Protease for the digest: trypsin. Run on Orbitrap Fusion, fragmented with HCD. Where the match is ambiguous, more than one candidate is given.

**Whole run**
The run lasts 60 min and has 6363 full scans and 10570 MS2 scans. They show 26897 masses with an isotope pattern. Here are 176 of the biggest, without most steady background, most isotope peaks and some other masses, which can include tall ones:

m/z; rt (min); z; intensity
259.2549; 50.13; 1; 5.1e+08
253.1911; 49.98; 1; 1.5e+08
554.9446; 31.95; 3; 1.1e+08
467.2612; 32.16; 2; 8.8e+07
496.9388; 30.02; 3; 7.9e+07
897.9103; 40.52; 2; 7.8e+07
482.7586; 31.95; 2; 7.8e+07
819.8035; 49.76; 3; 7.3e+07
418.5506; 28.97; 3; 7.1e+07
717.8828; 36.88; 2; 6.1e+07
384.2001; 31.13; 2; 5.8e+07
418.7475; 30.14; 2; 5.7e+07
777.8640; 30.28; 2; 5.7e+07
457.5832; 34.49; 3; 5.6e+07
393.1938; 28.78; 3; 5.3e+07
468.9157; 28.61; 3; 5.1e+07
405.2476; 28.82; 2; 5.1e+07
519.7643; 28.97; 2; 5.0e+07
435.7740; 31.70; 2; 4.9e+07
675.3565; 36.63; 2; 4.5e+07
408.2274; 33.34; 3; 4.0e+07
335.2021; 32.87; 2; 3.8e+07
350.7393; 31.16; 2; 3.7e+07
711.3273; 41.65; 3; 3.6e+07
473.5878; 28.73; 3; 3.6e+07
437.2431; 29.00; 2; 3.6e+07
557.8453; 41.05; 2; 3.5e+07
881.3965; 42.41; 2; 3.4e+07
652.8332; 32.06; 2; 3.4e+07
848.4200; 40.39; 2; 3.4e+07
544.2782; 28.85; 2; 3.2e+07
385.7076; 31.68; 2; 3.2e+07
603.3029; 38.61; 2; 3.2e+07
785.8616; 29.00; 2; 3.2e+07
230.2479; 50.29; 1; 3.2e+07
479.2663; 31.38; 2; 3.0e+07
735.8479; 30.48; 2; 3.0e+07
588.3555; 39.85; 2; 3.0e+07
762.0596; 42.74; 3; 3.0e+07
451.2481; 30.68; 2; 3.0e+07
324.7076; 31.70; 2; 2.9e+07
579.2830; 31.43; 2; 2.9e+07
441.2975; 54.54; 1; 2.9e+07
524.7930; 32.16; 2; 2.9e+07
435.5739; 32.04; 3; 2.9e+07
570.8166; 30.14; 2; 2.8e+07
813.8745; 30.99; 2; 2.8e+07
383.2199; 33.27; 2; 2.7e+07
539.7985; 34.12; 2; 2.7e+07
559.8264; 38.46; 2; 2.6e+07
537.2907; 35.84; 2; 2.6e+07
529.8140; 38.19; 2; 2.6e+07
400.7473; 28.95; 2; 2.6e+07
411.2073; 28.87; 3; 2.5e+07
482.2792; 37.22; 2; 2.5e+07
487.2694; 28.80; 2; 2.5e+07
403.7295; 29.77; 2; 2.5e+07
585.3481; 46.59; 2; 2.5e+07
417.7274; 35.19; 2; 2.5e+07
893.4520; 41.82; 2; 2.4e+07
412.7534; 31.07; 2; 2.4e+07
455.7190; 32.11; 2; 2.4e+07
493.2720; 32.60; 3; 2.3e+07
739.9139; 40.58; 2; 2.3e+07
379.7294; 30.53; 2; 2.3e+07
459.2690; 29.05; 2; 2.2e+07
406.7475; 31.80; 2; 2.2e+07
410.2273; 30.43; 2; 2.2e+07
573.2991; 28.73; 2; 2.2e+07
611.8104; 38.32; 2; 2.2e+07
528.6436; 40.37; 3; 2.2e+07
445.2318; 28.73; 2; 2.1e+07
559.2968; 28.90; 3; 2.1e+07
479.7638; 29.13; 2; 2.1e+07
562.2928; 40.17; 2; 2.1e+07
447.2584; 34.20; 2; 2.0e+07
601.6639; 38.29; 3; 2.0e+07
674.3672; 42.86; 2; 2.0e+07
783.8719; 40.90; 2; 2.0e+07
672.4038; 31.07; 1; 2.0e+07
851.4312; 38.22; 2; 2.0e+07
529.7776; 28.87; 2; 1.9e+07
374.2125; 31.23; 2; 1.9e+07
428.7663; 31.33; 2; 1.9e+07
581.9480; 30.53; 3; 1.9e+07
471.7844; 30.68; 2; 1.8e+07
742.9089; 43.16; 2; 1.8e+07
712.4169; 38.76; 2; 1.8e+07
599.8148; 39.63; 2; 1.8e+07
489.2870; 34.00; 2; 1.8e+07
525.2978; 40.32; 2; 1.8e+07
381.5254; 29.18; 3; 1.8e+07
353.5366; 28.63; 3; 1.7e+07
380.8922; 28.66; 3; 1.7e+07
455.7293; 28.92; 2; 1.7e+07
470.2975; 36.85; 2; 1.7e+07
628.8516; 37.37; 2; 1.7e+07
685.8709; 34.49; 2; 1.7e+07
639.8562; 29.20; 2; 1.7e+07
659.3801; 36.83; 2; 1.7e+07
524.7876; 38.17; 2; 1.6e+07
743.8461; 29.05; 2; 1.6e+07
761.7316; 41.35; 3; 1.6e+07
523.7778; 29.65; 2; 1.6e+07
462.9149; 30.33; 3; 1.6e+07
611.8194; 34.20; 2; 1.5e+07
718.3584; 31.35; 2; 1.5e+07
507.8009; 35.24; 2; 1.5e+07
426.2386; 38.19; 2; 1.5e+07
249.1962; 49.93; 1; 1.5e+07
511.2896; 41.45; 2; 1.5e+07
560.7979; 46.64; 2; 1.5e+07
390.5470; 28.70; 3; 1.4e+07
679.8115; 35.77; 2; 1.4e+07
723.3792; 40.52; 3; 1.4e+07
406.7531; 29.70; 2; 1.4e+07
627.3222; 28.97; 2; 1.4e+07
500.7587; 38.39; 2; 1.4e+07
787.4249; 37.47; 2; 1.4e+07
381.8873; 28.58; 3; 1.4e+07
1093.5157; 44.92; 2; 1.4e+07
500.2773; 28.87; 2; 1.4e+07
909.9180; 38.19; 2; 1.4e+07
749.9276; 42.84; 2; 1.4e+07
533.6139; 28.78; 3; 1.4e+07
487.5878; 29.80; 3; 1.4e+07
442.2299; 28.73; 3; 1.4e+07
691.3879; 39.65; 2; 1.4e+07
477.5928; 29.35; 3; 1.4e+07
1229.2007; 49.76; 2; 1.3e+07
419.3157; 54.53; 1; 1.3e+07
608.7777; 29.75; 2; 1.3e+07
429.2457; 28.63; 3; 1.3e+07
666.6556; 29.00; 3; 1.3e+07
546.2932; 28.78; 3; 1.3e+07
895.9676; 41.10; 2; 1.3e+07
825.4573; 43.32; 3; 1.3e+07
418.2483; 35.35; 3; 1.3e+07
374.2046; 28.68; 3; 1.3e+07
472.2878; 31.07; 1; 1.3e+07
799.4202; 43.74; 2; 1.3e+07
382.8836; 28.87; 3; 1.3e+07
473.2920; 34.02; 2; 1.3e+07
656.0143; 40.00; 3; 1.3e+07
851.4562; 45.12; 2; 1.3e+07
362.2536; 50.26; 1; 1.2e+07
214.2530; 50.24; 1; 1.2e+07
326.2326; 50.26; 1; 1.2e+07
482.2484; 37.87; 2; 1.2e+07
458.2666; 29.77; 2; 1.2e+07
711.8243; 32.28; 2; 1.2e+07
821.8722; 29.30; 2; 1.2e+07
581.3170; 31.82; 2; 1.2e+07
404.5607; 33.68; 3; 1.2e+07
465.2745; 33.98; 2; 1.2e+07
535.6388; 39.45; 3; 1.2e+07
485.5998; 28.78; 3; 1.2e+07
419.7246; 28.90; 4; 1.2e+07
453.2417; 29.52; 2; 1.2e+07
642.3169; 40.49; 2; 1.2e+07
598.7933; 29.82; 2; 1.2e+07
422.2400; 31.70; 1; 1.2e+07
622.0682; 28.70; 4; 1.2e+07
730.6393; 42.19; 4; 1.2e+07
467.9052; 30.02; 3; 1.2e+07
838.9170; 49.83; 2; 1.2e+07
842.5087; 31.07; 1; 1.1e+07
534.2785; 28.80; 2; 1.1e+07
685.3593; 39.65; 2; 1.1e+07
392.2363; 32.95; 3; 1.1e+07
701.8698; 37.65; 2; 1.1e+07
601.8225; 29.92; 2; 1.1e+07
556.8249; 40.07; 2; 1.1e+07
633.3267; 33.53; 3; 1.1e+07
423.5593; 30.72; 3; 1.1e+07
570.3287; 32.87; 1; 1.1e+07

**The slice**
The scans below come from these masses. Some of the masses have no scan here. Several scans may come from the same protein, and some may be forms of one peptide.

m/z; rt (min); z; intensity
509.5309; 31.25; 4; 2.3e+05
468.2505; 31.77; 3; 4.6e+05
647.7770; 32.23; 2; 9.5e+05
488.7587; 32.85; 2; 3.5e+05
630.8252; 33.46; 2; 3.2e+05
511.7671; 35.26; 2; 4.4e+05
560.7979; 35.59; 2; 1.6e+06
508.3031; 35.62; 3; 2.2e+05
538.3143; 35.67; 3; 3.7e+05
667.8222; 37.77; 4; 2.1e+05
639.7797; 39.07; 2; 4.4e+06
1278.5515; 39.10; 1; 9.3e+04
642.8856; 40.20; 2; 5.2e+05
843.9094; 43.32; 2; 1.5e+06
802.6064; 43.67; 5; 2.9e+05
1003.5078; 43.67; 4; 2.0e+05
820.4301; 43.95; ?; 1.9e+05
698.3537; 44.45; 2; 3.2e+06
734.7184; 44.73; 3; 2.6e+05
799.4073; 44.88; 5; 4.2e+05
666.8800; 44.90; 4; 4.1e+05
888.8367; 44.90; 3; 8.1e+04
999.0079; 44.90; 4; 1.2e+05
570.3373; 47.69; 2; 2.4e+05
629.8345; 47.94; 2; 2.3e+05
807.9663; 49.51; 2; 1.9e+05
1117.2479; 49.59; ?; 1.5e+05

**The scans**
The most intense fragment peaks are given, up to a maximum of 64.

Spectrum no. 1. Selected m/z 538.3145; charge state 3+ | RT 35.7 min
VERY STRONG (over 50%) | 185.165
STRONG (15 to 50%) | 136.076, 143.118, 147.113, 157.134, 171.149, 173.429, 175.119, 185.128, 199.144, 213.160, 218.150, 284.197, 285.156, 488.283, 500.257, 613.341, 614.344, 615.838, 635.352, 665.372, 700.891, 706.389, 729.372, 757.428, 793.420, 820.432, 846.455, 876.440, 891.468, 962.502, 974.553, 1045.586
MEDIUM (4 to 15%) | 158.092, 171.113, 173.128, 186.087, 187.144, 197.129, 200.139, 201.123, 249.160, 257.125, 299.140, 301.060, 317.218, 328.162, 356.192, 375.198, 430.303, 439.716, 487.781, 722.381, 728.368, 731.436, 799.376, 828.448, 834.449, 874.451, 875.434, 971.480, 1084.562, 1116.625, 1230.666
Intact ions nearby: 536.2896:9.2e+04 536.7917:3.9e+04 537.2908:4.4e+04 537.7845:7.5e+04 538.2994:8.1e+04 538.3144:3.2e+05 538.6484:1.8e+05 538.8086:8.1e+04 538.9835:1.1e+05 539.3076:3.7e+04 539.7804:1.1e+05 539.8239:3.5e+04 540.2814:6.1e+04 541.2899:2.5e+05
Identified fragments: 147.113 is y1; 218.150 is y2; 317.218 is y3; 430.303 is y4; 731.436 is y7; 846.455 is y8; 974.553 is y9; 487.781 is y9²⁺; 1045.586 is y10; 1116.625 is y11; 1230.666 is y12; 615.838 is y12²⁺; 665.372 is y13²⁺; 700.891 is y14²⁺; 757.428 is y15²⁺; 213.160 is b2; 284.197 is b3; 200.139 is y2-H2O; 201.123 is y2-NH3; 828.448 is y8-H2O; 185.165 is a2; 257.125 is internal-NAA; 285.156 is internal-AVN; 356.192 is internal-AVNA
Candidates, best first:
1. VLAVNAAKDATELVAK, 99%

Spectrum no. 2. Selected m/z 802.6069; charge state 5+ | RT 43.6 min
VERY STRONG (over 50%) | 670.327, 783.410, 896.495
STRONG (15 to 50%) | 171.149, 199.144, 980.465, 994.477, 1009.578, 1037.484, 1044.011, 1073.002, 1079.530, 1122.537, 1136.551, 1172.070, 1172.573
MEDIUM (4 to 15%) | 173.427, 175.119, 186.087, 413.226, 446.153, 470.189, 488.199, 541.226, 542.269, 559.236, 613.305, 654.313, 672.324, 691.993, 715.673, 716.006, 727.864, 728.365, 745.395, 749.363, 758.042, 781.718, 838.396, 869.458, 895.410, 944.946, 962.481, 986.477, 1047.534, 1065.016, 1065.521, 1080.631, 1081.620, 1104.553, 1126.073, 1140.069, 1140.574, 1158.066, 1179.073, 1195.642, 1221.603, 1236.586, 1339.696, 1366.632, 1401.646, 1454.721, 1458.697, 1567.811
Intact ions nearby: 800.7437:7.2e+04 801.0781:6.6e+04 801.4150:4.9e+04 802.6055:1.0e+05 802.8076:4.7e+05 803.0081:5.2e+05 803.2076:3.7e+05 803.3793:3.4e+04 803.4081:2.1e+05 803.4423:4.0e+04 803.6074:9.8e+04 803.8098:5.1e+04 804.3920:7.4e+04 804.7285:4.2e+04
Identified fragments: 175.119 is y1; 413.226 is y3; 542.269 is y4; 613.305 is y5; 670.327 is y6; 783.410 is y7; 896.495 is y8; 1009.578 is y9; 1195.642 is y11; 1339.696 is y13; 1454.721 is y14; 727.864 is y14²⁺; 1567.811 is y15; 869.458 is y17²⁺; 199.144 is b2; 994.477 is b18²⁺; 1044.011 is b19²⁺; 1079.530 is b20²⁺; 1136.551 is b21²⁺; 758.042 is b21³⁺; 1172.070 is b22²⁺; 781.718 is b22³⁺; 1221.603 is b23²⁺; 171.149 is a2; 186.087 is internal-AN; 728.365 is y14²⁺ 13C; 1172.573 is b22²⁺ 13C
Candidates, best first:
1. VVDSM[Oxidation]TNNLRPTRAEATDVANAVLDGSDAILLGAETHR, 99%

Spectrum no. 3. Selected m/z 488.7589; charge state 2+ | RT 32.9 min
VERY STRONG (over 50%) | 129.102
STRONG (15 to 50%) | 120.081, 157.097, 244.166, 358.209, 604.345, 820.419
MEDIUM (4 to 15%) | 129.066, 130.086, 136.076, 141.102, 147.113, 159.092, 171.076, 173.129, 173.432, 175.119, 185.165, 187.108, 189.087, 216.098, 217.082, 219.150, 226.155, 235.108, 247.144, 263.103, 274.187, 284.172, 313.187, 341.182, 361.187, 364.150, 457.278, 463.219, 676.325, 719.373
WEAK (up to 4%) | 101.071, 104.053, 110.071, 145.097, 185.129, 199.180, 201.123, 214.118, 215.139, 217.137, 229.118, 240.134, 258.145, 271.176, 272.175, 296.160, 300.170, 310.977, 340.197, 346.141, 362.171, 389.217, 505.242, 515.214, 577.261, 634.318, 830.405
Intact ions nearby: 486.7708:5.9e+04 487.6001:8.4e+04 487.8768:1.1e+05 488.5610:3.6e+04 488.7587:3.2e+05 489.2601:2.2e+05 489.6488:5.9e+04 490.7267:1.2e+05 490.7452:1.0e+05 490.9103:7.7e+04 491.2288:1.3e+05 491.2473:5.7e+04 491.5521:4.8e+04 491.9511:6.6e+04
Identified fragments: 147.113 is y1; 244.166 is y2; 358.209 is y3; 457.278 is y4; 604.345 is y5; 719.373 is y6; 820.419 is y7; 157.097 is b2; 258.145 is b3; 830.405 is b8; 130.086 is y1-NH3; 226.155 is y2-H2O; 340.197 is y3-H2O; 341.182 is y3-NH3; 240.134 is b3-H2O; 129.102 is a2; 173.129 is internal-VT-CO; 189.087 is internal-TD-CO; 201.123 is internal-VT; 214.118 is internal-VN; 217.082 is internal-TD; 219.150 is internal-FV-CO; 235.108 is internal-DF-CO; 247.144 is internal-FV; 263.103 is internal-DF; 346.141 is internal-TDF-H2O; 361.187 is internal-FVN; 362.171 is internal-DFV; 364.150 is internal-TDF; 463.219 is internal-VTDF; 120.081 is imm F
Candidates, best first:
1. GVTDFVNPK, 99%

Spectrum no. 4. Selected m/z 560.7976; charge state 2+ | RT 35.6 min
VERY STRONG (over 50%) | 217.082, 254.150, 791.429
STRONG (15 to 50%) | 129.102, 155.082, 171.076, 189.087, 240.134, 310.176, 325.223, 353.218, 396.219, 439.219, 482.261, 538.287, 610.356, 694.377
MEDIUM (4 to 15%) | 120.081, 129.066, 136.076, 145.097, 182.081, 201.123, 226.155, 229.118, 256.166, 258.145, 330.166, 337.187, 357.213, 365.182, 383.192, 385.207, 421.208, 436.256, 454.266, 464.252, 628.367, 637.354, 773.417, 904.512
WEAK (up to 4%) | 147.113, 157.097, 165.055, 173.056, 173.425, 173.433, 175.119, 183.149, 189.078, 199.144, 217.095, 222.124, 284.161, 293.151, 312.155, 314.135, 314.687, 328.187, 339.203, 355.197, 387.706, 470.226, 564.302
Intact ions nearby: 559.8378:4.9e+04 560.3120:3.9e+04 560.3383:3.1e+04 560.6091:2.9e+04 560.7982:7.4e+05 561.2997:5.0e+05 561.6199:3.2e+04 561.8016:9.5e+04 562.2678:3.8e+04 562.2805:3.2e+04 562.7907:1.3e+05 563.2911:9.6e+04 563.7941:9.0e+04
Identified fragments: 182.081 is y1; 310.176 is y2; 439.219 is y3; 538.287 is y4; 637.354 is y5; 694.377 is y6; 791.429 is y7; 396.219 is y7²⁺; 904.512 is y8; 217.082 is b2; 330.166 is b3; 293.151 is y2-NH3; 421.208 is y3-H2O; 773.417 is y7-H2O; 387.706 is y7-NH3²⁺; 312.155 is b3-H2O; 189.087 is a2; 129.102 is internal-GV-CO; 155.082 is internal-PG; 157.097 is internal-GV; 199.144 is internal-VV; 201.123 is internal-DI-CO; 229.118 is internal-DI; 240.134 is internal-EK-H2O; 254.150 is internal-PGV; 256.166 is internal-GVV; 258.145 is internal-EK; 328.187 is internal-VVE; 339.203 is internal-VEK-H2O; 353.218 is internal-PGVV; 357.213 is internal-VEK; 383.192 is internal-DIPG; 385.207 is internal-GVVE; 482.261 is internal-PGVVE; 610.356 is internal-PGVVEK; 136.076 is imm Y
Candidates, best first:
1. TDIPGVVEKY, 99%

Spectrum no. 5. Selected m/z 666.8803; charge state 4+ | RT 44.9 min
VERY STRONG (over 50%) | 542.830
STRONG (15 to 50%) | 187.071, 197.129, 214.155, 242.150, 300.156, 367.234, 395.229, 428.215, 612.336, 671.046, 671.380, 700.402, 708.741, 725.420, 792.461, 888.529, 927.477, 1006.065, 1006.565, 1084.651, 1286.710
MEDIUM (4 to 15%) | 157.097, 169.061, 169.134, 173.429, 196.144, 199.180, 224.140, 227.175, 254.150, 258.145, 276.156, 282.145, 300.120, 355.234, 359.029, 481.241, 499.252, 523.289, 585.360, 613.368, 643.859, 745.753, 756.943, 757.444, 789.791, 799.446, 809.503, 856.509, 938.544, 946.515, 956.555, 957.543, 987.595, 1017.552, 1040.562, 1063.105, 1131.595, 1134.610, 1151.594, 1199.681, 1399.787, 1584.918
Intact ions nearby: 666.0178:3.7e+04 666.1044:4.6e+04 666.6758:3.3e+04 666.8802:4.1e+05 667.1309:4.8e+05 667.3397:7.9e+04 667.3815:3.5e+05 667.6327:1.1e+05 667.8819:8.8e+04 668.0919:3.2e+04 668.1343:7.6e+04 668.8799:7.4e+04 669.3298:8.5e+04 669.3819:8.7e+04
Identified fragments: 276.156 is y2; 585.360 is y5; 888.529 is y7; 987.595 is y8; 1084.651 is y9; 542.830 is y9²⁺; 1199.681 is y10; 1286.710 is y11; 643.859 is y11²⁺; 1399.787 is y12; 700.402 is y12²⁺; 756.943 is y13²⁺; 792.461 is y14²⁺; 856.509 is y15²⁺; 957.543 is y17²⁺; 1006.065 is y18²⁺; 671.046 is y18³⁺; 708.741 is y19³⁺; 187.071 is b2; 300.156 is b3; 258.145 is y2-H2O; 169.061 is b2-H2O; 282.145 is b3-H2O; 395.229 is b4-H2O; 523.289 is b5-H2O; 1134.610 is b11-H2O; 169.134 is internal-PV-CO; 197.129 is internal-PV; 199.180 is internal-LL-CO; 214.155 is internal-LQ-CO; 227.175 is internal-LL; 242.150 is internal-LQ; 300.120 is internal-PSD; 355.234 is internal-LLQ; 428.215 is internal-PSDK; 499.252 is internal-PSDKA; 612.336 is internal-PSDKAL; 671.380 is y18³⁺ 13C; 757.444 is y13²⁺ 13C; 1006.565 is y18²⁺ 13C
Candidates, best first:
1. EGLLQLPSDKALLSDPVFRPLVEK, 99%

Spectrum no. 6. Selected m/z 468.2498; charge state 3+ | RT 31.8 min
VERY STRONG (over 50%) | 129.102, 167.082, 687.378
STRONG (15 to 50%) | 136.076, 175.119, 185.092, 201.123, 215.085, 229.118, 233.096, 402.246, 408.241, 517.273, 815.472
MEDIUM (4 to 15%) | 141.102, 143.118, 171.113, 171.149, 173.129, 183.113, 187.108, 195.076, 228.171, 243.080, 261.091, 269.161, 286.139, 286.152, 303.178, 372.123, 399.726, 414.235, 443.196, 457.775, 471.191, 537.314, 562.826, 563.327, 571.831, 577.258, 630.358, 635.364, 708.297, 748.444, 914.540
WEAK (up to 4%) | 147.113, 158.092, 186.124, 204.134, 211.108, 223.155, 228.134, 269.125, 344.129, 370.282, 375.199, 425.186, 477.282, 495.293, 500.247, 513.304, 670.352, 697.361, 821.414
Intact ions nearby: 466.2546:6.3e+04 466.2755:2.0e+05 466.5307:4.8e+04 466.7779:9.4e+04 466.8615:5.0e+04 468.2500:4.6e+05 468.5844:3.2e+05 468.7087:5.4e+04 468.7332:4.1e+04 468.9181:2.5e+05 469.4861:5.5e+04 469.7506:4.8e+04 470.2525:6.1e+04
Identified fragments: 175.119 is y1; 517.273 is y4; 630.358 is y5; 687.378 is y6; 815.472 is y7; 408.241 is y7²⁺; 914.540 is y8; 457.775 is y8²⁺; 571.831 is y10²⁺; 261.091 is b2; 158.092 is y1-NH3; 286.152 is y2-H2O; 500.247 is y4-NH3; 670.352 is y6-NH3; 399.726 is y7-NH3²⁺; 562.826 is y10-H2O²⁺; 243.080 is b2-H2O; 372.123 is b3-H2O; 471.191 is b4-H2O; 233.096 is a2; 143.118 is internal-GL-CO; 171.113 is internal-GL; 186.124 is internal-KG; 201.123 is internal-EV-CO; 211.108 is internal-EV-H2O; 228.134 is internal-LN; 228.171 is internal-VK; 229.118 is internal-EV; 563.327 is y10-H2O²⁺ 13C
Candidates, best first:
1. EMEVVKGLNVER, 99%

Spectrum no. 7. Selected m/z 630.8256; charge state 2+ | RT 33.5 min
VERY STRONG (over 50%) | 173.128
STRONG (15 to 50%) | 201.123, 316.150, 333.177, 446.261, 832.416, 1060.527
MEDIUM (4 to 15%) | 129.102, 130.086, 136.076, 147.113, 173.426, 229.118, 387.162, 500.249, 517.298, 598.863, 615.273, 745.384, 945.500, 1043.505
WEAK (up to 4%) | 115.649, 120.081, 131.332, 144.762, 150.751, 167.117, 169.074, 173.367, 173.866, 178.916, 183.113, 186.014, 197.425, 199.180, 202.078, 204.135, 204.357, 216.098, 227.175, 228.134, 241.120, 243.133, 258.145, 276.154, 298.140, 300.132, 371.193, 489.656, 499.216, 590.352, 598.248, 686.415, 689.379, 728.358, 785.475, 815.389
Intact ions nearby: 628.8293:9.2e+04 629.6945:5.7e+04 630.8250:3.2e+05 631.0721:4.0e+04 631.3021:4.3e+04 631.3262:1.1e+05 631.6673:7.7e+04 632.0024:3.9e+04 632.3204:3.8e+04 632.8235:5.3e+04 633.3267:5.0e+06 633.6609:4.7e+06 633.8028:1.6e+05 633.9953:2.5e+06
Identified fragments: 147.113 is y1; 276.154 is y2; 333.177 is y3; 446.261 is y4; 517.298 is y5; 745.384 is y7; 832.416 is y8; 945.500 is y9; 1060.527 is y10; 201.123 is b2; 316.150 is b3; 815.389 is b8; 129.102 is y1-H2O; 130.086 is y1-NH3; 258.145 is y2-H2O; 728.358 is y7-NH3; 1043.505 is y10-NH3; 183.113 is b2-H2O; 298.140 is b3-H2O; 173.128 is a2; 229.118 is internal-LD; 300.132 is internal-NNA; 371.193 is internal-ALGE; 387.162 is internal-SNNA
Candidates, best first:
1. SLDLSNNALGEK, 99%

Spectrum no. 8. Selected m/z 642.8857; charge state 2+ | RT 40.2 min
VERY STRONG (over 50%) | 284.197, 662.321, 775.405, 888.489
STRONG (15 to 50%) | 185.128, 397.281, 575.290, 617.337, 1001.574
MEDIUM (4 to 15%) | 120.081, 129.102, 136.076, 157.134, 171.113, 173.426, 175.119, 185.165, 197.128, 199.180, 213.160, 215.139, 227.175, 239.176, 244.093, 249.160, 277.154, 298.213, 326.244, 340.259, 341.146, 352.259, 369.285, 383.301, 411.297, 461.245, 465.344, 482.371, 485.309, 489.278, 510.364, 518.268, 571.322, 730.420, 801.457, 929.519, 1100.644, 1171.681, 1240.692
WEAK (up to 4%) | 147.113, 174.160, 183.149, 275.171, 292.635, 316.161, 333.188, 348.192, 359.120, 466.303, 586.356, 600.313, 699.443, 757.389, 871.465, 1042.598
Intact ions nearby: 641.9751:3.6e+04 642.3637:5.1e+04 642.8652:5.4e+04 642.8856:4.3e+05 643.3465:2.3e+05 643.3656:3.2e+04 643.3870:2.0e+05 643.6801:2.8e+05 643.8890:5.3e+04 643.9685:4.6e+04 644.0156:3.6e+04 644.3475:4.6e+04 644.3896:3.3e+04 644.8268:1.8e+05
Identified fragments: 175.119 is y1; 333.188 is y3; 461.245 is y4; 518.268 is y5; 575.290 is y6; 662.321 is y7; 775.405 is y8; 888.489 is y9; 1001.574 is y10; 1100.644 is y11; 1171.681 is y12; 185.128 is b2; 284.197 is b3; 397.281 is b4; 510.364 is b5; 316.161 is y3-NH3; 757.389 is y8-H2O; 871.465 is y9-NH3; 157.134 is a2; 369.285 is a4; 482.371 is a5; 171.113 is internal-AV; 185.165 is internal-VL-CO; 199.180 is internal-LL-CO; 213.160 is internal-VL; 227.175 is internal-LL; 326.244 is internal-VLL; 340.259 is internal-LLL
Candidates, best first:
1. LAVLLLSGGQGTR, 50%
2. LAVILLSGGQGTR, 50%

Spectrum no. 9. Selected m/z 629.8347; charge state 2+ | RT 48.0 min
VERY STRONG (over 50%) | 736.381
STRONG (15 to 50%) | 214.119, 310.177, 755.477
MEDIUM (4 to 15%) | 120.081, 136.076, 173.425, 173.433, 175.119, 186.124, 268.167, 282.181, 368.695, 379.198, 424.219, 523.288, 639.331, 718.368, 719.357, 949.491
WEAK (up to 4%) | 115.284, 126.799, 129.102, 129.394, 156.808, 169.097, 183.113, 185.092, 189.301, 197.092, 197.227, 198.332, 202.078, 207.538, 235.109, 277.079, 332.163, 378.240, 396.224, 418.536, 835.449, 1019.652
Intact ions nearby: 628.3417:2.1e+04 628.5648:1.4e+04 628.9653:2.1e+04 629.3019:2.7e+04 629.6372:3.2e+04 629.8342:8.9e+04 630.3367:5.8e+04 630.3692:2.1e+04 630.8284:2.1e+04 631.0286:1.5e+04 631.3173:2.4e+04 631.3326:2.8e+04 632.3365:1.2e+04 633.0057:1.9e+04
Identified fragments: 175.119 is y1; 639.331 is y5; 736.381 is y6; 368.695 is y6²⁺; 835.449 is y7; 949.491 is y8; 310.177 is b3; 424.219 is b4; 523.288 is b5; 718.368 is y6-H2O; 719.357 is y6-NH3; 183.113 is a2; 282.181 is a3; 396.224 is a4; 185.092 is internal-PS; 186.124 is internal-VN-CO; 214.119 is internal-VN; 235.109 is internal-SF; 332.163 is internal-PSF; 120.081 is imm F
Candidates, best first:
1. [Gln->pyro-Glu]-QVVNVPSFMVR, 99%

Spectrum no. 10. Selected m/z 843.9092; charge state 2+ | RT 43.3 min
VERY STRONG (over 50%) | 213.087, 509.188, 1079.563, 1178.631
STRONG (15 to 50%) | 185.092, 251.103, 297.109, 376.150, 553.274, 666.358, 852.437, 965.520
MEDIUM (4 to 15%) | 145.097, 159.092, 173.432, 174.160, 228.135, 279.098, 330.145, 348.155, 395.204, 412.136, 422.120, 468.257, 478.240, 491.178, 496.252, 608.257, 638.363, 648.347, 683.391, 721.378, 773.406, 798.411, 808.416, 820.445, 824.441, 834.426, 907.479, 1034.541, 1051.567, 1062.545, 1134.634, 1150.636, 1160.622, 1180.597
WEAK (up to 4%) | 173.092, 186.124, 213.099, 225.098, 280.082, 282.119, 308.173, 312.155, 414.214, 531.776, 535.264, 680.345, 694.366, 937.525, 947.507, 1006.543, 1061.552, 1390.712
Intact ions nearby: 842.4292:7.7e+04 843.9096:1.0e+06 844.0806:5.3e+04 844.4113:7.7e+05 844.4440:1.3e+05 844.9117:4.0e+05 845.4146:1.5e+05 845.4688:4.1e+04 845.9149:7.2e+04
Identified fragments: 297.109 is y2; 412.136 is y3; 509.188 is y4; 608.257 is y5; 173.092 is b2; 496.252 is b5; 553.274 is b6; 666.358 is b7; 852.437 is b8; 965.520 is b9; 1079.563 is b10; 1178.631 is b11; 1390.712 is b13; 279.098 is y2-H2O; 491.178 is y4-H2O; 478.240 is b5-H2O; 535.264 is b6-H2O; 648.347 is b7-H2O; 834.426 is b8-H2O; 947.507 is b9-H2O; 1061.552 is b10-H2O; 1062.545 is b10-NH3; 531.776 is b10-NH3²⁺; 1160.622 is b11-H2O; 145.097 is a2; 468.257 is a5; 638.363 is a7; 824.441 is a8; 937.525 is a9; 1051.567 is a10; 1150.636 is a11; 185.092 is internal-PD-CO; 213.087 is internal-PD; 225.098 is internal-SH; 228.135 is internal-LN; 282.119 is internal-SHG; 308.173 is internal-HGL; 312.155 is internal-VPD; 376.150 is internal-PDY; 395.204 is internal-AVSH; 414.214 is internal-WLN; 159.092 is imm W
Candidates, best first:
1. TAVSHGLWLNVPDYD, 99%

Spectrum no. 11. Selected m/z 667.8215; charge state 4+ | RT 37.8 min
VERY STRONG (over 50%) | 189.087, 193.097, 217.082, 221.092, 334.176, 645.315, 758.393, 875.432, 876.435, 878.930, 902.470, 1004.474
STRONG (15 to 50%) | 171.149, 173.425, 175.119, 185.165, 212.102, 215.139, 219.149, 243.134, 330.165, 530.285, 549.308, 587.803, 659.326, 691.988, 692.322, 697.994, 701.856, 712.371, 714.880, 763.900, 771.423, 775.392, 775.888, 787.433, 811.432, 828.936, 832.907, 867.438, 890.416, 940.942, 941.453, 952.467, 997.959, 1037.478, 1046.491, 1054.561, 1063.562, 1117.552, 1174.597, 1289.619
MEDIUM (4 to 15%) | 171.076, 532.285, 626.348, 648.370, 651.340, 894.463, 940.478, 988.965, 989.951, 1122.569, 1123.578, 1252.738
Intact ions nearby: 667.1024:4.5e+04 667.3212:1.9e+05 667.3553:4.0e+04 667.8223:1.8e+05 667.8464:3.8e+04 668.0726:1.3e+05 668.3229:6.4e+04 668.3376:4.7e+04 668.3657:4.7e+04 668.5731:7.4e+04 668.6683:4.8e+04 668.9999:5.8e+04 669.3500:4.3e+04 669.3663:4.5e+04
Identified fragments: 175.119 is y1; 530.285 is y4; 659.326 is y5; 330.165 is y5²⁺; 758.393 is y6; 1174.597 is y10; 587.803 is y10²⁺; 1289.619 is y11; 645.315 is y11²⁺; 701.856 is y12²⁺; 775.392 is y13²⁺; 832.907 is y14²⁺; 890.416 is y15²⁺; 940.942 is y16²⁺; 997.959 is y17²⁺; 1046.491 is y18²⁺; 697.994 is y18³⁺; 221.092 is b2; 334.176 is b3; 1004.474 is b10; 988.965 is y17-H2O²⁺; 1037.478 is y18-H2O²⁺; 193.097 is a2; 775.888 is y13²⁺ 13C
Candidates, best first:
1. GYLVGSPNTDDFIDSNSKVEFAHR, 99%

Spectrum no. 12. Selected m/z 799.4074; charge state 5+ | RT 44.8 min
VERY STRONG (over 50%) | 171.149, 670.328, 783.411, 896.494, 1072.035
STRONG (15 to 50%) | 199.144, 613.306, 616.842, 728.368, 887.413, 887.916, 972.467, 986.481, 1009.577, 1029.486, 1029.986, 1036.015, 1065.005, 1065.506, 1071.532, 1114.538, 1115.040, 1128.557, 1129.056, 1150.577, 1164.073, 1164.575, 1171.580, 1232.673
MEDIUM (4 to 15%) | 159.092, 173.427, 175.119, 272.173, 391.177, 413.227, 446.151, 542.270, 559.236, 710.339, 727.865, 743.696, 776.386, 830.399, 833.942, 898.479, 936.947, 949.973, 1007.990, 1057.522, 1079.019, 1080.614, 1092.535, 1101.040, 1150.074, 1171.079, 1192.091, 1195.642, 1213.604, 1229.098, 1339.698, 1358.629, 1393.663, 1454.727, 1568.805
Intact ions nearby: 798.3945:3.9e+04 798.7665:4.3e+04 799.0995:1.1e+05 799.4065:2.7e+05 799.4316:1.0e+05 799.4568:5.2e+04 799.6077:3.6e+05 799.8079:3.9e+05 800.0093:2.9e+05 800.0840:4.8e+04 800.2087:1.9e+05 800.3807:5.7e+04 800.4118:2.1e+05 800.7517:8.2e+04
Against scan 2, the neutral mass is about 16.00 Da lighter. The peaks in common include scan 2's y6, y7, y8, y9, y11, y13, y14 and y14²⁺. Moved by the same mass, divided by the ion's charge: scan 2's b18²⁺ to 986.481, b19²⁺ to 1036.015, b20²⁺ to 1071.532, b21²⁺ to 1128.557, b22²⁺ to 1164.073.
Identified fragments: 175.119 is y1; 413.227 is y3; 542.270 is y4; 613.306 is y5; 670.328 is y6; 783.411 is y7; 896.494 is y8; 1009.577 is y9; 1080.614 is y10; 1195.642 is y11; 1339.698 is y13; 1454.727 is y14; 727.865 is y14²⁺; 833.942 is y16²⁺; 199.144 is b2; 986.481 is b18²⁺; 1036.015 is b19²⁺; 1071.532 is b20²⁺; 1128.557 is b21²⁺; 1164.073 is b22²⁺; 776.386 is b22³⁺; 1213.604 is b23²⁺; 171.149 is a2; 728.368 is y14²⁺ 13C; 1072.035 is b20²⁺ 13C; 1129.056 is b21²⁺ 13C; 1164.575 is b22²⁺ 13C
Candidates, best first:
1. VVDSMTNNLRPTRAEATDVANAVLDGSDAILLGAETHR, 99%

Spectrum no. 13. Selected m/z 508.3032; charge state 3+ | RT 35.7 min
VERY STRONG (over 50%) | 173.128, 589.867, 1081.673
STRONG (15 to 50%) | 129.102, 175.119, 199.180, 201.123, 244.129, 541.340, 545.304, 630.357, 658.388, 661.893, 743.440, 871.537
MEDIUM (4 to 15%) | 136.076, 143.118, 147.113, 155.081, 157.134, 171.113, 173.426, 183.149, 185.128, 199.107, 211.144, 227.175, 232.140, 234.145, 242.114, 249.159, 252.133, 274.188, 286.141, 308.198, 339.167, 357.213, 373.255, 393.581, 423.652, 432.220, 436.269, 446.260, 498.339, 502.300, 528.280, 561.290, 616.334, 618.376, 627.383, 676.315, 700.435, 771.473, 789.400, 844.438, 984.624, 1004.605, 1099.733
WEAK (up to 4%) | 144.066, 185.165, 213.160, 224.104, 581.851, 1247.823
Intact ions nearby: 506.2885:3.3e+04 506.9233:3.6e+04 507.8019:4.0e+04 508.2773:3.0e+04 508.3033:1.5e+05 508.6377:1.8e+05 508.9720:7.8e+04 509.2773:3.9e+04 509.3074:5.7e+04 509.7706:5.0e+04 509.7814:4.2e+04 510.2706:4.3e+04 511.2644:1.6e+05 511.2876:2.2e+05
Identified fragments: 175.119 is y1; 274.188 is y2; 373.255 is y3; 502.300 is y4; 630.357 is y5; 743.440 is y6; 871.537 is y7; 436.269 is y7²⁺; 984.624 is y8; 1081.673 is y9; 541.340 is y9²⁺; 589.867 is y10²⁺; 618.376 is y11²⁺; 661.893 is y12²⁺; 201.123 is b2; 173.128 is a2; 155.081 is internal-GP; 183.149 is internal-PL-CO; 211.144 is internal-PL; 224.104 is internal-SGP-H2O; 242.114 is internal-SGP; 252.133 is internal-GPP; 308.198 is internal-PPL; 339.167 is internal-SGPP
Candidates, best first:
1. SLSGPPLKLQEVVR, 99%
Looks chimeric with: SGVIILAEGR (2+, m/z 507.80): 232.140 is y2; 244.129 is b3; 357.213 is b4; 432.220 is y4; 545.304 is y5; 658.388 is y6; 771.473 is y7

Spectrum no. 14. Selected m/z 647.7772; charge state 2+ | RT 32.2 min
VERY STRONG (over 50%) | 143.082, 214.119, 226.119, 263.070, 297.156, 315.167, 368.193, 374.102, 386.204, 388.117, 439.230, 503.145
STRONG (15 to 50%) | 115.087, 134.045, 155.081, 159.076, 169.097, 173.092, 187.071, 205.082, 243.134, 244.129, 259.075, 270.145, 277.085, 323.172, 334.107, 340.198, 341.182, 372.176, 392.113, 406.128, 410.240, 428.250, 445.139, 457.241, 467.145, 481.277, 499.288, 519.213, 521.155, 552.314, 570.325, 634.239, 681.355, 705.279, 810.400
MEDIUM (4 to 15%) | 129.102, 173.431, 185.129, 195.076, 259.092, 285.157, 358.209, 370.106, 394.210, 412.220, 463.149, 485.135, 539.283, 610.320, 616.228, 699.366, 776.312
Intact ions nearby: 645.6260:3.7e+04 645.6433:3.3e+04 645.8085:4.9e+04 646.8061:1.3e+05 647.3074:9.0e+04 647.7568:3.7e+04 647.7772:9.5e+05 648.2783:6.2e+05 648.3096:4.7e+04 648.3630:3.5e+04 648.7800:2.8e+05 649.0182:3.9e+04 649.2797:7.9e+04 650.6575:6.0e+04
Identified fragments: 134.045 is y1; 205.082 is y2; 467.145 is y4; 143.082 is b2; 214.119 is b3; 315.167 is b4; 386.204 is b5; 457.241 is b6; 570.325 is b7; 699.366 is b8; 187.071 is y2-H2O; 297.156 is b4-H2O; 368.193 is b5-H2O; 439.230 is b6-H2O; 552.314 is b7-H2O; 681.355 is b8-H2O; 810.400 is b9-H2O; 115.087 is a2; 358.209 is a5; 155.081 is internal-AT-H2O; 173.092 is internal-AT; 185.129 is internal-AL; 226.119 is internal-AAT-H2O; 243.134 is internal-LE; 244.129 is internal-AAT; 259.075 is internal-EM[Oxidation]-H2O; 259.092 is internal-EE; 263.070 is internal-M[Oxidation]D; 277.085 is internal-EM[Oxidation]; 334.107 is internal-M[Oxidation]DA; 372.176 is internal-LEE; 374.102 is internal-EM[Oxidation]D-H2O; 388.117 is internal-EEM[Oxidation]-H2O; 392.113 is internal-EM[Oxidation]D; 406.128 is internal-EEM[Oxidation]; 463.149 is internal-EM[Oxidation]DA; 519.213 is internal-LEEM[Oxidation]; 521.155 is internal-EEM[Oxidation]D
Candidates, best first:
1. AAATAALEEM[Oxidation]DAD, 99%

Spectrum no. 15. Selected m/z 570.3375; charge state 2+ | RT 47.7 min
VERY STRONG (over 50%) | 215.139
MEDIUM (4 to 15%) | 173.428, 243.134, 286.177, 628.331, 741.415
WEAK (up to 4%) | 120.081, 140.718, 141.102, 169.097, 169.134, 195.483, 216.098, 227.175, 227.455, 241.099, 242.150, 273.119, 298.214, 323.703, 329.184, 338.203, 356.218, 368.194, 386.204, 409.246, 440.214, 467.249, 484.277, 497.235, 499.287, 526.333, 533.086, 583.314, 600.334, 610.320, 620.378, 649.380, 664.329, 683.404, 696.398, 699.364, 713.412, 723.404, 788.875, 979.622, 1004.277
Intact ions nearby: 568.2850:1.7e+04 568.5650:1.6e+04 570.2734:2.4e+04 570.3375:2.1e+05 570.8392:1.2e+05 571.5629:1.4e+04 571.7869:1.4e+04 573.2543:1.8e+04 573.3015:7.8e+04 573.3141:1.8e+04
Identified fragments: 215.139 is y2; 286.177 is y3; 386.204 is b4; 499.287 is b5; 628.331 is b6; 741.415 is b7; 368.194 is b4-H2O; 610.320 is b6-H2O; 723.404 is b7-H2O; 600.334 is a6; 141.102 is internal-AP-CO; 169.097 is internal-AP; 216.098 is internal-SQ; 227.175 is internal-IL; 242.150 is internal-QL; 243.134 is internal-LE; 273.119 is internal-GSQ; 298.214 is internal-ILA; 329.184 is internal-SQL; 356.218 is internal-LEI; 484.277 is internal-QLEI
Candidates, best first:
1. LGSQLEILAPV, 99%

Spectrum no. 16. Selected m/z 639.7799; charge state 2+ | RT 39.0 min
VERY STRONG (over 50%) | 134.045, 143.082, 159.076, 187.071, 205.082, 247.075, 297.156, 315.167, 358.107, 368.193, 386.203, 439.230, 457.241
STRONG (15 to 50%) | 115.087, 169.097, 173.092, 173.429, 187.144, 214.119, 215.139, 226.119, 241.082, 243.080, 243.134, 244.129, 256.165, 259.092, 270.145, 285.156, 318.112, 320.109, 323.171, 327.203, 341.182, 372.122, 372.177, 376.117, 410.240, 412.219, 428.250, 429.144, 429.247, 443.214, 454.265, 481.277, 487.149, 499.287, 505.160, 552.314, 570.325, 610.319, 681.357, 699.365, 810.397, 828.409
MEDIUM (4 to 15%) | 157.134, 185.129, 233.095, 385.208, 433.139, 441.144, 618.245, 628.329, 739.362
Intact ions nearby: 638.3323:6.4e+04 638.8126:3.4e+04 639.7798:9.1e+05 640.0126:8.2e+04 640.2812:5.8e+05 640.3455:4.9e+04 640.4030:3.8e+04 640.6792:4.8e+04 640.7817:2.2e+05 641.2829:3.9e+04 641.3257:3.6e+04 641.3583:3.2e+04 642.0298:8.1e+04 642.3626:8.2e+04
Compared with scan 14, this peptide measures about 15.99 Da lighter. The peaks in common include scan 14's b3, b4, b5, b6, b7, b8, y1 and y2.
Identified fragments: 134.045 is y1; 205.082 is y2; 320.109 is y3; 143.082 is b2; 214.119 is b3; 315.167 is b4; 386.203 is b5; 457.241 is b6; 570.325 is b7; 699.365 is b8; 828.409 is b9; 187.071 is y2-H2O; 433.139 is y4-H2O; 297.156 is b4-H2O; 368.193 is b5-H2O; 439.230 is b6-H2O; 552.314 is b7-H2O; 681.357 is b8-H2O; 810.397 is b9-H2O; 115.087 is a2; 429.247 is a6; 157.134 is internal-AL-CO; 173.092 is internal-AT; 185.129 is internal-AL; 215.139 is internal-LE-CO; 226.119 is internal-AAT-H2O; 241.082 is internal-EE-H2O; 243.134 is internal-LE; 244.129 is internal-AAT; 247.075 is internal-MD; 256.165 is internal-AAL; 259.092 is internal-EE; 318.112 is internal-MDA; 358.107 is internal-EMD-H2O; 372.177 is internal-LEE; 376.117 is internal-EMD; 385.208 is internal-AALE; 443.214 is internal-ALEE; 505.160 is internal-EEMD
Candidates, best first:
1. AAATAALEEMDAD, 99%

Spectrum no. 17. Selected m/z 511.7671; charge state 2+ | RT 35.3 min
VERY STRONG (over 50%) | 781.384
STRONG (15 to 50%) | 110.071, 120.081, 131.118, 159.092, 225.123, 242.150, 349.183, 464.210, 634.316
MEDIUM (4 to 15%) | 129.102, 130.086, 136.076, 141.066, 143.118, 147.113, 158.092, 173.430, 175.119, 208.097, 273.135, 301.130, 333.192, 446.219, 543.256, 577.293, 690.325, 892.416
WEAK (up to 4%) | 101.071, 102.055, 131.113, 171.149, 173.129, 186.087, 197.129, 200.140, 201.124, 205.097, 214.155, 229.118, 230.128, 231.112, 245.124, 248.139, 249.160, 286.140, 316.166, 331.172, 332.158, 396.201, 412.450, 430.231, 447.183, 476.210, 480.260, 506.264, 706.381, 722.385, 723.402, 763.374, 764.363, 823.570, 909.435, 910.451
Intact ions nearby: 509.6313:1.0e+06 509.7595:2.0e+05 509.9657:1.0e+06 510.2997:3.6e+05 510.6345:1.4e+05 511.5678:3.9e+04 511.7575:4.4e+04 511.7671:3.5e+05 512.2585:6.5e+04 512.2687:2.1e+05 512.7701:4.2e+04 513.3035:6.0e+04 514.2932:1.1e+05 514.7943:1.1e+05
Identified fragments: 175.119 is y1; 349.183 is y3; 464.210 is y4; 577.293 is y5; 634.316 is y6; 781.384 is y7; 909.435 is y8; 242.150 is b2; 158.092 is y1-NH3; 245.124 is y2-NH3; 331.172 is y3-H2O; 332.158 is y3-NH3; 447.183 is y4-NH3; 763.374 is y7-H2O; 764.363 is y7-NH3; 892.416 is y8-NH3; 446.219 is y8-H2O²⁺; 225.123 is b2-NH3; 214.155 is a2; 201.124 is internal-LD-CO; 205.097 is internal-FG; 229.118 is internal-LD; 286.140 is internal-GLD; 101.071 is imm Q; 120.081 is imm F
Candidates, best first:
1. LQFGLDSSR, 99%
Looks chimeric with: HYIEFWK (2+, m/z 511.76): 147.113 is y1; 301.130 is b2; 333.192 is y2; 480.260 is y3; 543.256 is b4; 690.325 is b5; 722.385 is y5

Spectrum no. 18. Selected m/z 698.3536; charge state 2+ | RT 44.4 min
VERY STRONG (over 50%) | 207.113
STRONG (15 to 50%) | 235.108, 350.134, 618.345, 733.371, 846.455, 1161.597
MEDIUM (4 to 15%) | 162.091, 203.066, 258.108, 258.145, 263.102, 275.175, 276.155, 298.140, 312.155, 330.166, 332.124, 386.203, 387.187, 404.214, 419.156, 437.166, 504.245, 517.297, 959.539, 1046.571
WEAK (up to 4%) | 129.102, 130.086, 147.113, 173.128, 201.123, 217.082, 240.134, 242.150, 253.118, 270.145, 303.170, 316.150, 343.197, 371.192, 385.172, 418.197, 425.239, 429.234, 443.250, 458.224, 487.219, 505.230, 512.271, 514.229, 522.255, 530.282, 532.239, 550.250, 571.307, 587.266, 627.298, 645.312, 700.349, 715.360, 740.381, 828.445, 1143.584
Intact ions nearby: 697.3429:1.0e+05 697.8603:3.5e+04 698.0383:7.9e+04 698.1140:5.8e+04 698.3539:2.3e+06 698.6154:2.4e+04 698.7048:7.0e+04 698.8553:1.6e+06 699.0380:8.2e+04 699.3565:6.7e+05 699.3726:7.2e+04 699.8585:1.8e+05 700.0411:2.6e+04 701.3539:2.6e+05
Identified fragments: 147.113 is y1; 276.155 is y2; 404.214 is y3; 517.297 is y4; 618.345 is y5; 733.371 is y6; 846.455 is y7; 959.539 is y8; 1046.571 is y9; 1161.597 is y10; 235.108 is b2; 350.134 is b3; 437.166 is b4; 550.250 is b5; 129.102 is y1-H2O; 130.086 is y1-NH3; 258.145 is y2-H2O; 386.203 is y3-H2O; 387.187 is y3-NH3; 715.360 is y6-H2O; 828.445 is y7-H2O; 1143.584 is y10-H2O; 332.124 is b3-H2O; 419.156 is b4-H2O; 532.239 is b5-H2O; 207.113 is a2; 522.255 is a5; 173.128 is internal-SL-CO; 201.123 is internal-SL; 203.066 is internal-DS; 217.082 is internal-DT; 242.150 is internal-LQ; 258.108 is internal-QE; 263.102 is internal-FD; 298.140 is internal-DSL-H2O; 312.155 is internal-LDT-H2O; 316.150 is internal-DSL; 330.166 is internal-LDT; 343.197 is internal-TLQ; 371.192 is internal-LQE; 429.234 is internal-DSLL; 443.250 is internal-LLDT; 458.224 is internal-DTLQ
Candidates, best first:
1. SFDSLLDTLQEK, 99%

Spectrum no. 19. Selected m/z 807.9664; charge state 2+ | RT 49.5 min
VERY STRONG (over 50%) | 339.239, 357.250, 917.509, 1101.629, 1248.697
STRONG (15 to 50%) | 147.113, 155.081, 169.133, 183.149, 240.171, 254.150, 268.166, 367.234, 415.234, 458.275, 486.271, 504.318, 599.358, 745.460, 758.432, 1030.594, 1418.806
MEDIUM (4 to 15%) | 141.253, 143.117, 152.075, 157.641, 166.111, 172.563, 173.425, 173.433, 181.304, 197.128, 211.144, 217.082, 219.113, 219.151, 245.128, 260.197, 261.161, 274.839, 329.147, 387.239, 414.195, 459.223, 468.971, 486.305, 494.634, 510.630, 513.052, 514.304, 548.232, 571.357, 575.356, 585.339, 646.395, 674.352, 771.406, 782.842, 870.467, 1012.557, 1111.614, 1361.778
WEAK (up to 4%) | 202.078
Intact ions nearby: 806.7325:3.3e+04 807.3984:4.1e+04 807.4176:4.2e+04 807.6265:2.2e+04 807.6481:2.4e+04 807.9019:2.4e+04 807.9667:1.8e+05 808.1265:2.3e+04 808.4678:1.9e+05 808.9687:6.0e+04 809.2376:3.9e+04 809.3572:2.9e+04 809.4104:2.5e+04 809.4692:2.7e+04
Identified fragments: 147.113 is y1; 260.197 is y2; 357.250 is y3; 504.318 is y4; 575.356 is y5; 646.395 is y6; 745.460 is y7; 917.509 is y9; 1030.594 is y10; 1101.629 is y11; 1248.697 is y12; 1361.778 is y13; 1418.806 is y14; 758.432 is y15²⁺; 197.128 is b2; 254.150 is b3; 367.234 is b4; 514.304 is b5; 585.339 is b6; 870.467 is b9; 1111.614 is b12; 339.239 is y3-H2O; 486.305 is y4-H2O; 169.133 is a2; 155.081 is internal-PG; 183.149 is internal-PL-CO; 211.144 is internal-PL; 219.113 is internal-FA; 245.128 is internal-FP; 261.161 is internal-IF; 268.166 is internal-PGI; 415.234 is internal-PGIF; 486.271 is internal-PGIFA; 599.358 is internal-PGIFAI
Candidates, best first:
1. VPGIFAIGDVAAFPLK, 99%

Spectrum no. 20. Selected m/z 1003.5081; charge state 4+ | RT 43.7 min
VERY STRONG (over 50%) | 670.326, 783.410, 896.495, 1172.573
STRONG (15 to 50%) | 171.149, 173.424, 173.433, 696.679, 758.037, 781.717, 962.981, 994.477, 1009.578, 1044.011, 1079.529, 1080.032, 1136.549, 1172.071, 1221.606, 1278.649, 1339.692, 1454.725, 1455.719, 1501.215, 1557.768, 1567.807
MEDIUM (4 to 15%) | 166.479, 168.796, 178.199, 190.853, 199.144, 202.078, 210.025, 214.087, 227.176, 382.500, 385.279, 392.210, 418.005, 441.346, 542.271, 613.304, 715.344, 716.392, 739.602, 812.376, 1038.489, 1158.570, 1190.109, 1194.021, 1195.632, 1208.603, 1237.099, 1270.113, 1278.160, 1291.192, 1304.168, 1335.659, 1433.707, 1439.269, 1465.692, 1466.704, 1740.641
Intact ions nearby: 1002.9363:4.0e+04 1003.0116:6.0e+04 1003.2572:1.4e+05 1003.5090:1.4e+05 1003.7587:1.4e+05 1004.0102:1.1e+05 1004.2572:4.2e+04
Identified fragments: 542.271 is y4; 613.304 is y5; 670.326 is y6; 783.410 is y7; 392.210 is y7²⁺; 896.495 is y8; 1009.578 is y9; 1195.632 is y11; 1339.692 is y13; 1454.725 is y14; 1567.807 is y15; 199.144 is b2; 994.477 is b18²⁺; 1044.011 is b19²⁺; 1079.529 is b20²⁺; 1136.549 is b21²⁺; 758.037 is b21³⁺; 1172.071 is b22²⁺; 781.717 is b22³⁺; 1221.606 is b23²⁺; 1335.659 is b25²⁺; 171.149 is a2; 227.176 is internal-IL; 1080.032 is b20²⁺ 13C; 1172.573 is b22²⁺ 13C; 1455.719 is y14 13C
Candidates, best first:
1. VVDSM[Oxidation]TNNLRPTRAEATDVANAVLDGSDAILLGAETHR at M+2, 65%
2. VVDSMTNNLRP[Oxidation]TRAEATDVANAVLDGSDAILLGAETHR at M+2, 25%

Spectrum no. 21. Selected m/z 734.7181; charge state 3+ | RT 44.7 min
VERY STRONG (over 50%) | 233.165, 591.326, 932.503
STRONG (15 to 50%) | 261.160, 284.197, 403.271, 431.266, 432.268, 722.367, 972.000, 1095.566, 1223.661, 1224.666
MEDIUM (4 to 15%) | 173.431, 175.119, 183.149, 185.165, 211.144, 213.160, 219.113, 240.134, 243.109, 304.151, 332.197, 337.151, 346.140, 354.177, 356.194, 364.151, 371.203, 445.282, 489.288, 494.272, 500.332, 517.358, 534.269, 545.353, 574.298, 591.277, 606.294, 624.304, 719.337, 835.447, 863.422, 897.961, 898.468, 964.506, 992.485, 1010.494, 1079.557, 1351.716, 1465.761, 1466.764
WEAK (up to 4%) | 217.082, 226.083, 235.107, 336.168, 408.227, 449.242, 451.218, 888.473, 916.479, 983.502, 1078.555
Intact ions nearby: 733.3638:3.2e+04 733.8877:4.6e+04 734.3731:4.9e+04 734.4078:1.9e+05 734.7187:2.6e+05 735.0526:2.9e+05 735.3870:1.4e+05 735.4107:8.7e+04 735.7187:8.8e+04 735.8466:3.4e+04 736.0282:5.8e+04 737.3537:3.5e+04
Identified fragments: 175.119 is y1; 494.272 is y4; 591.326 is y5; 722.367 is y6; 835.447 is y7; 1095.566 is y9; 1223.661 is y10; 1351.716 is y11; 1465.761 is y12; 897.961 is y15²⁺; 261.160 is b2; 408.227 is b3; 624.304 is b5; 574.298 is y5-NH3; 606.294 is b5-H2O; 233.165 is a2; 217.082 is internal-SE; 235.107 is internal-FS; 243.109 is internal-NQ; 346.140 is internal-FSE-H2O; 356.194 is internal-INQ; 364.151 is internal-FSE; 371.203 is internal-NQK; 898.468 is y15²⁺ 13C; 1224.666 is y10 13C; 1466.764 is y12 13C
Candidates, best first:
1. FIFSEINQKFP[Oxidation]IMPFTAR, 65%
2. FIFSEINQKFPIM[Oxidation]PFTAR, 35%

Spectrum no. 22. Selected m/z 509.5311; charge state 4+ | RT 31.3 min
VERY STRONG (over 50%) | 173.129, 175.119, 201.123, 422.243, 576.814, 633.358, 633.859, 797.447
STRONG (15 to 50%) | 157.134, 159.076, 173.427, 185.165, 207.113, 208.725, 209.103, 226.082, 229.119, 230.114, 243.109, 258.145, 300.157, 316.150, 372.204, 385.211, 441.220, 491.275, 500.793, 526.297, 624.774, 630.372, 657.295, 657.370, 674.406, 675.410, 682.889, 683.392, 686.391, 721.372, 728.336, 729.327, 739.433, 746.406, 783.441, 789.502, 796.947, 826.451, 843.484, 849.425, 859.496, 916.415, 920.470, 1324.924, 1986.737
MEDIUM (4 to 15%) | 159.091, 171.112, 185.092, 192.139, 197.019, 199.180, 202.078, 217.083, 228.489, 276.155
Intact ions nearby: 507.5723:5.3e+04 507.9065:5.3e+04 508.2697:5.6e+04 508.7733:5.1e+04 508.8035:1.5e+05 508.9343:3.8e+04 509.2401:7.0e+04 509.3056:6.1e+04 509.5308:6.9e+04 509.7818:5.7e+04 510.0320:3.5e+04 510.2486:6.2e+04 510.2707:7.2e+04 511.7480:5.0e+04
Identified fragments: 175.119 is y1; 843.484 is y7; 422.243 is y7²⁺; 526.297 is y9²⁺; 576.814 is y10²⁺; 633.358 is y11²⁺; 682.889 is y12²⁺; 739.433 is y13²⁺; 796.947 is y14²⁺; 243.109 is b2; 826.451 is y7-NH3; 226.082 is b2-NH3; 316.150 is internal-TVD; 633.859 is y11²⁺ 13C; 683.392 is y12²⁺ 13C; 797.447 is y14²⁺ 13C
Candidates, best first:
1. NQTVDLVLTAHPTQSVRR, 99%

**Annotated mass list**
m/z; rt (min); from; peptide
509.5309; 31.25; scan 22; NQTVDLVLTAHPTQSVRR
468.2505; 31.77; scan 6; EMEVVKGLNVER
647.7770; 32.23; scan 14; AAATAALEEM[Oxidation]DAD
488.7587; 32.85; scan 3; GVTDFVNPK
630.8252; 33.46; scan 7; SLDLSNNALGEK
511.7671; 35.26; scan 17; LQFGLDSSR
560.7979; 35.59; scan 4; TDIPGVVEKY
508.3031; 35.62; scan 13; SLSGPPLKLQEVVR
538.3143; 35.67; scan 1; VLAVNAAKDATELVAK
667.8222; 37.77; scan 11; GYLVGSPNTDDFIDSNSKVEFAHR
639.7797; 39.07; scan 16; AAATAALEEMDAD
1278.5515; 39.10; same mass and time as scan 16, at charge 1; AAATAALEEMDAD
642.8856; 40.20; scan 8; LAVLLLSGGQGTR (I or L uncertain)
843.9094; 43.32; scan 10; TAVSHGLWLNVPDYD
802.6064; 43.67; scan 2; VVDSM[Oxidation]TNNLRPTRAEATDVANAVLDGSDAILLGAETHR
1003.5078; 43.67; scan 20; VVDSM[Oxidation]TNNLRPTRAEATDVANAVLDGSDAILLGAETHR at M+2 (site uncertain)
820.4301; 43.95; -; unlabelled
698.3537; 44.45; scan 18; SFDSLLDTLQEK
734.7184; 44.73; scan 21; FIFSEINQKFP[Oxidation]IMPFTAR (site uncertain)
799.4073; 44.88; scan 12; VVDSMTNNLRPTRAEATDVANAVLDGSDAILLGAETHR
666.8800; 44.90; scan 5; EGLLQLPSDKALLSDPVFRPLVEK
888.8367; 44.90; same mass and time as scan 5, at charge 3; EGLLQLPSDKALLSDPVFRPLVEK
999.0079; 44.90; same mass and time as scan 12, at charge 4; VVDSMTNNLRPTRAEATDVANAVLDGSDAILLGAETHR
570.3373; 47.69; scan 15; LGSQLEILAPV
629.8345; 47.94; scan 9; [Gln->pyro-Glu]-QVVNVPSFMVR
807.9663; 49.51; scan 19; VPGIFAIGDVAAFPLK
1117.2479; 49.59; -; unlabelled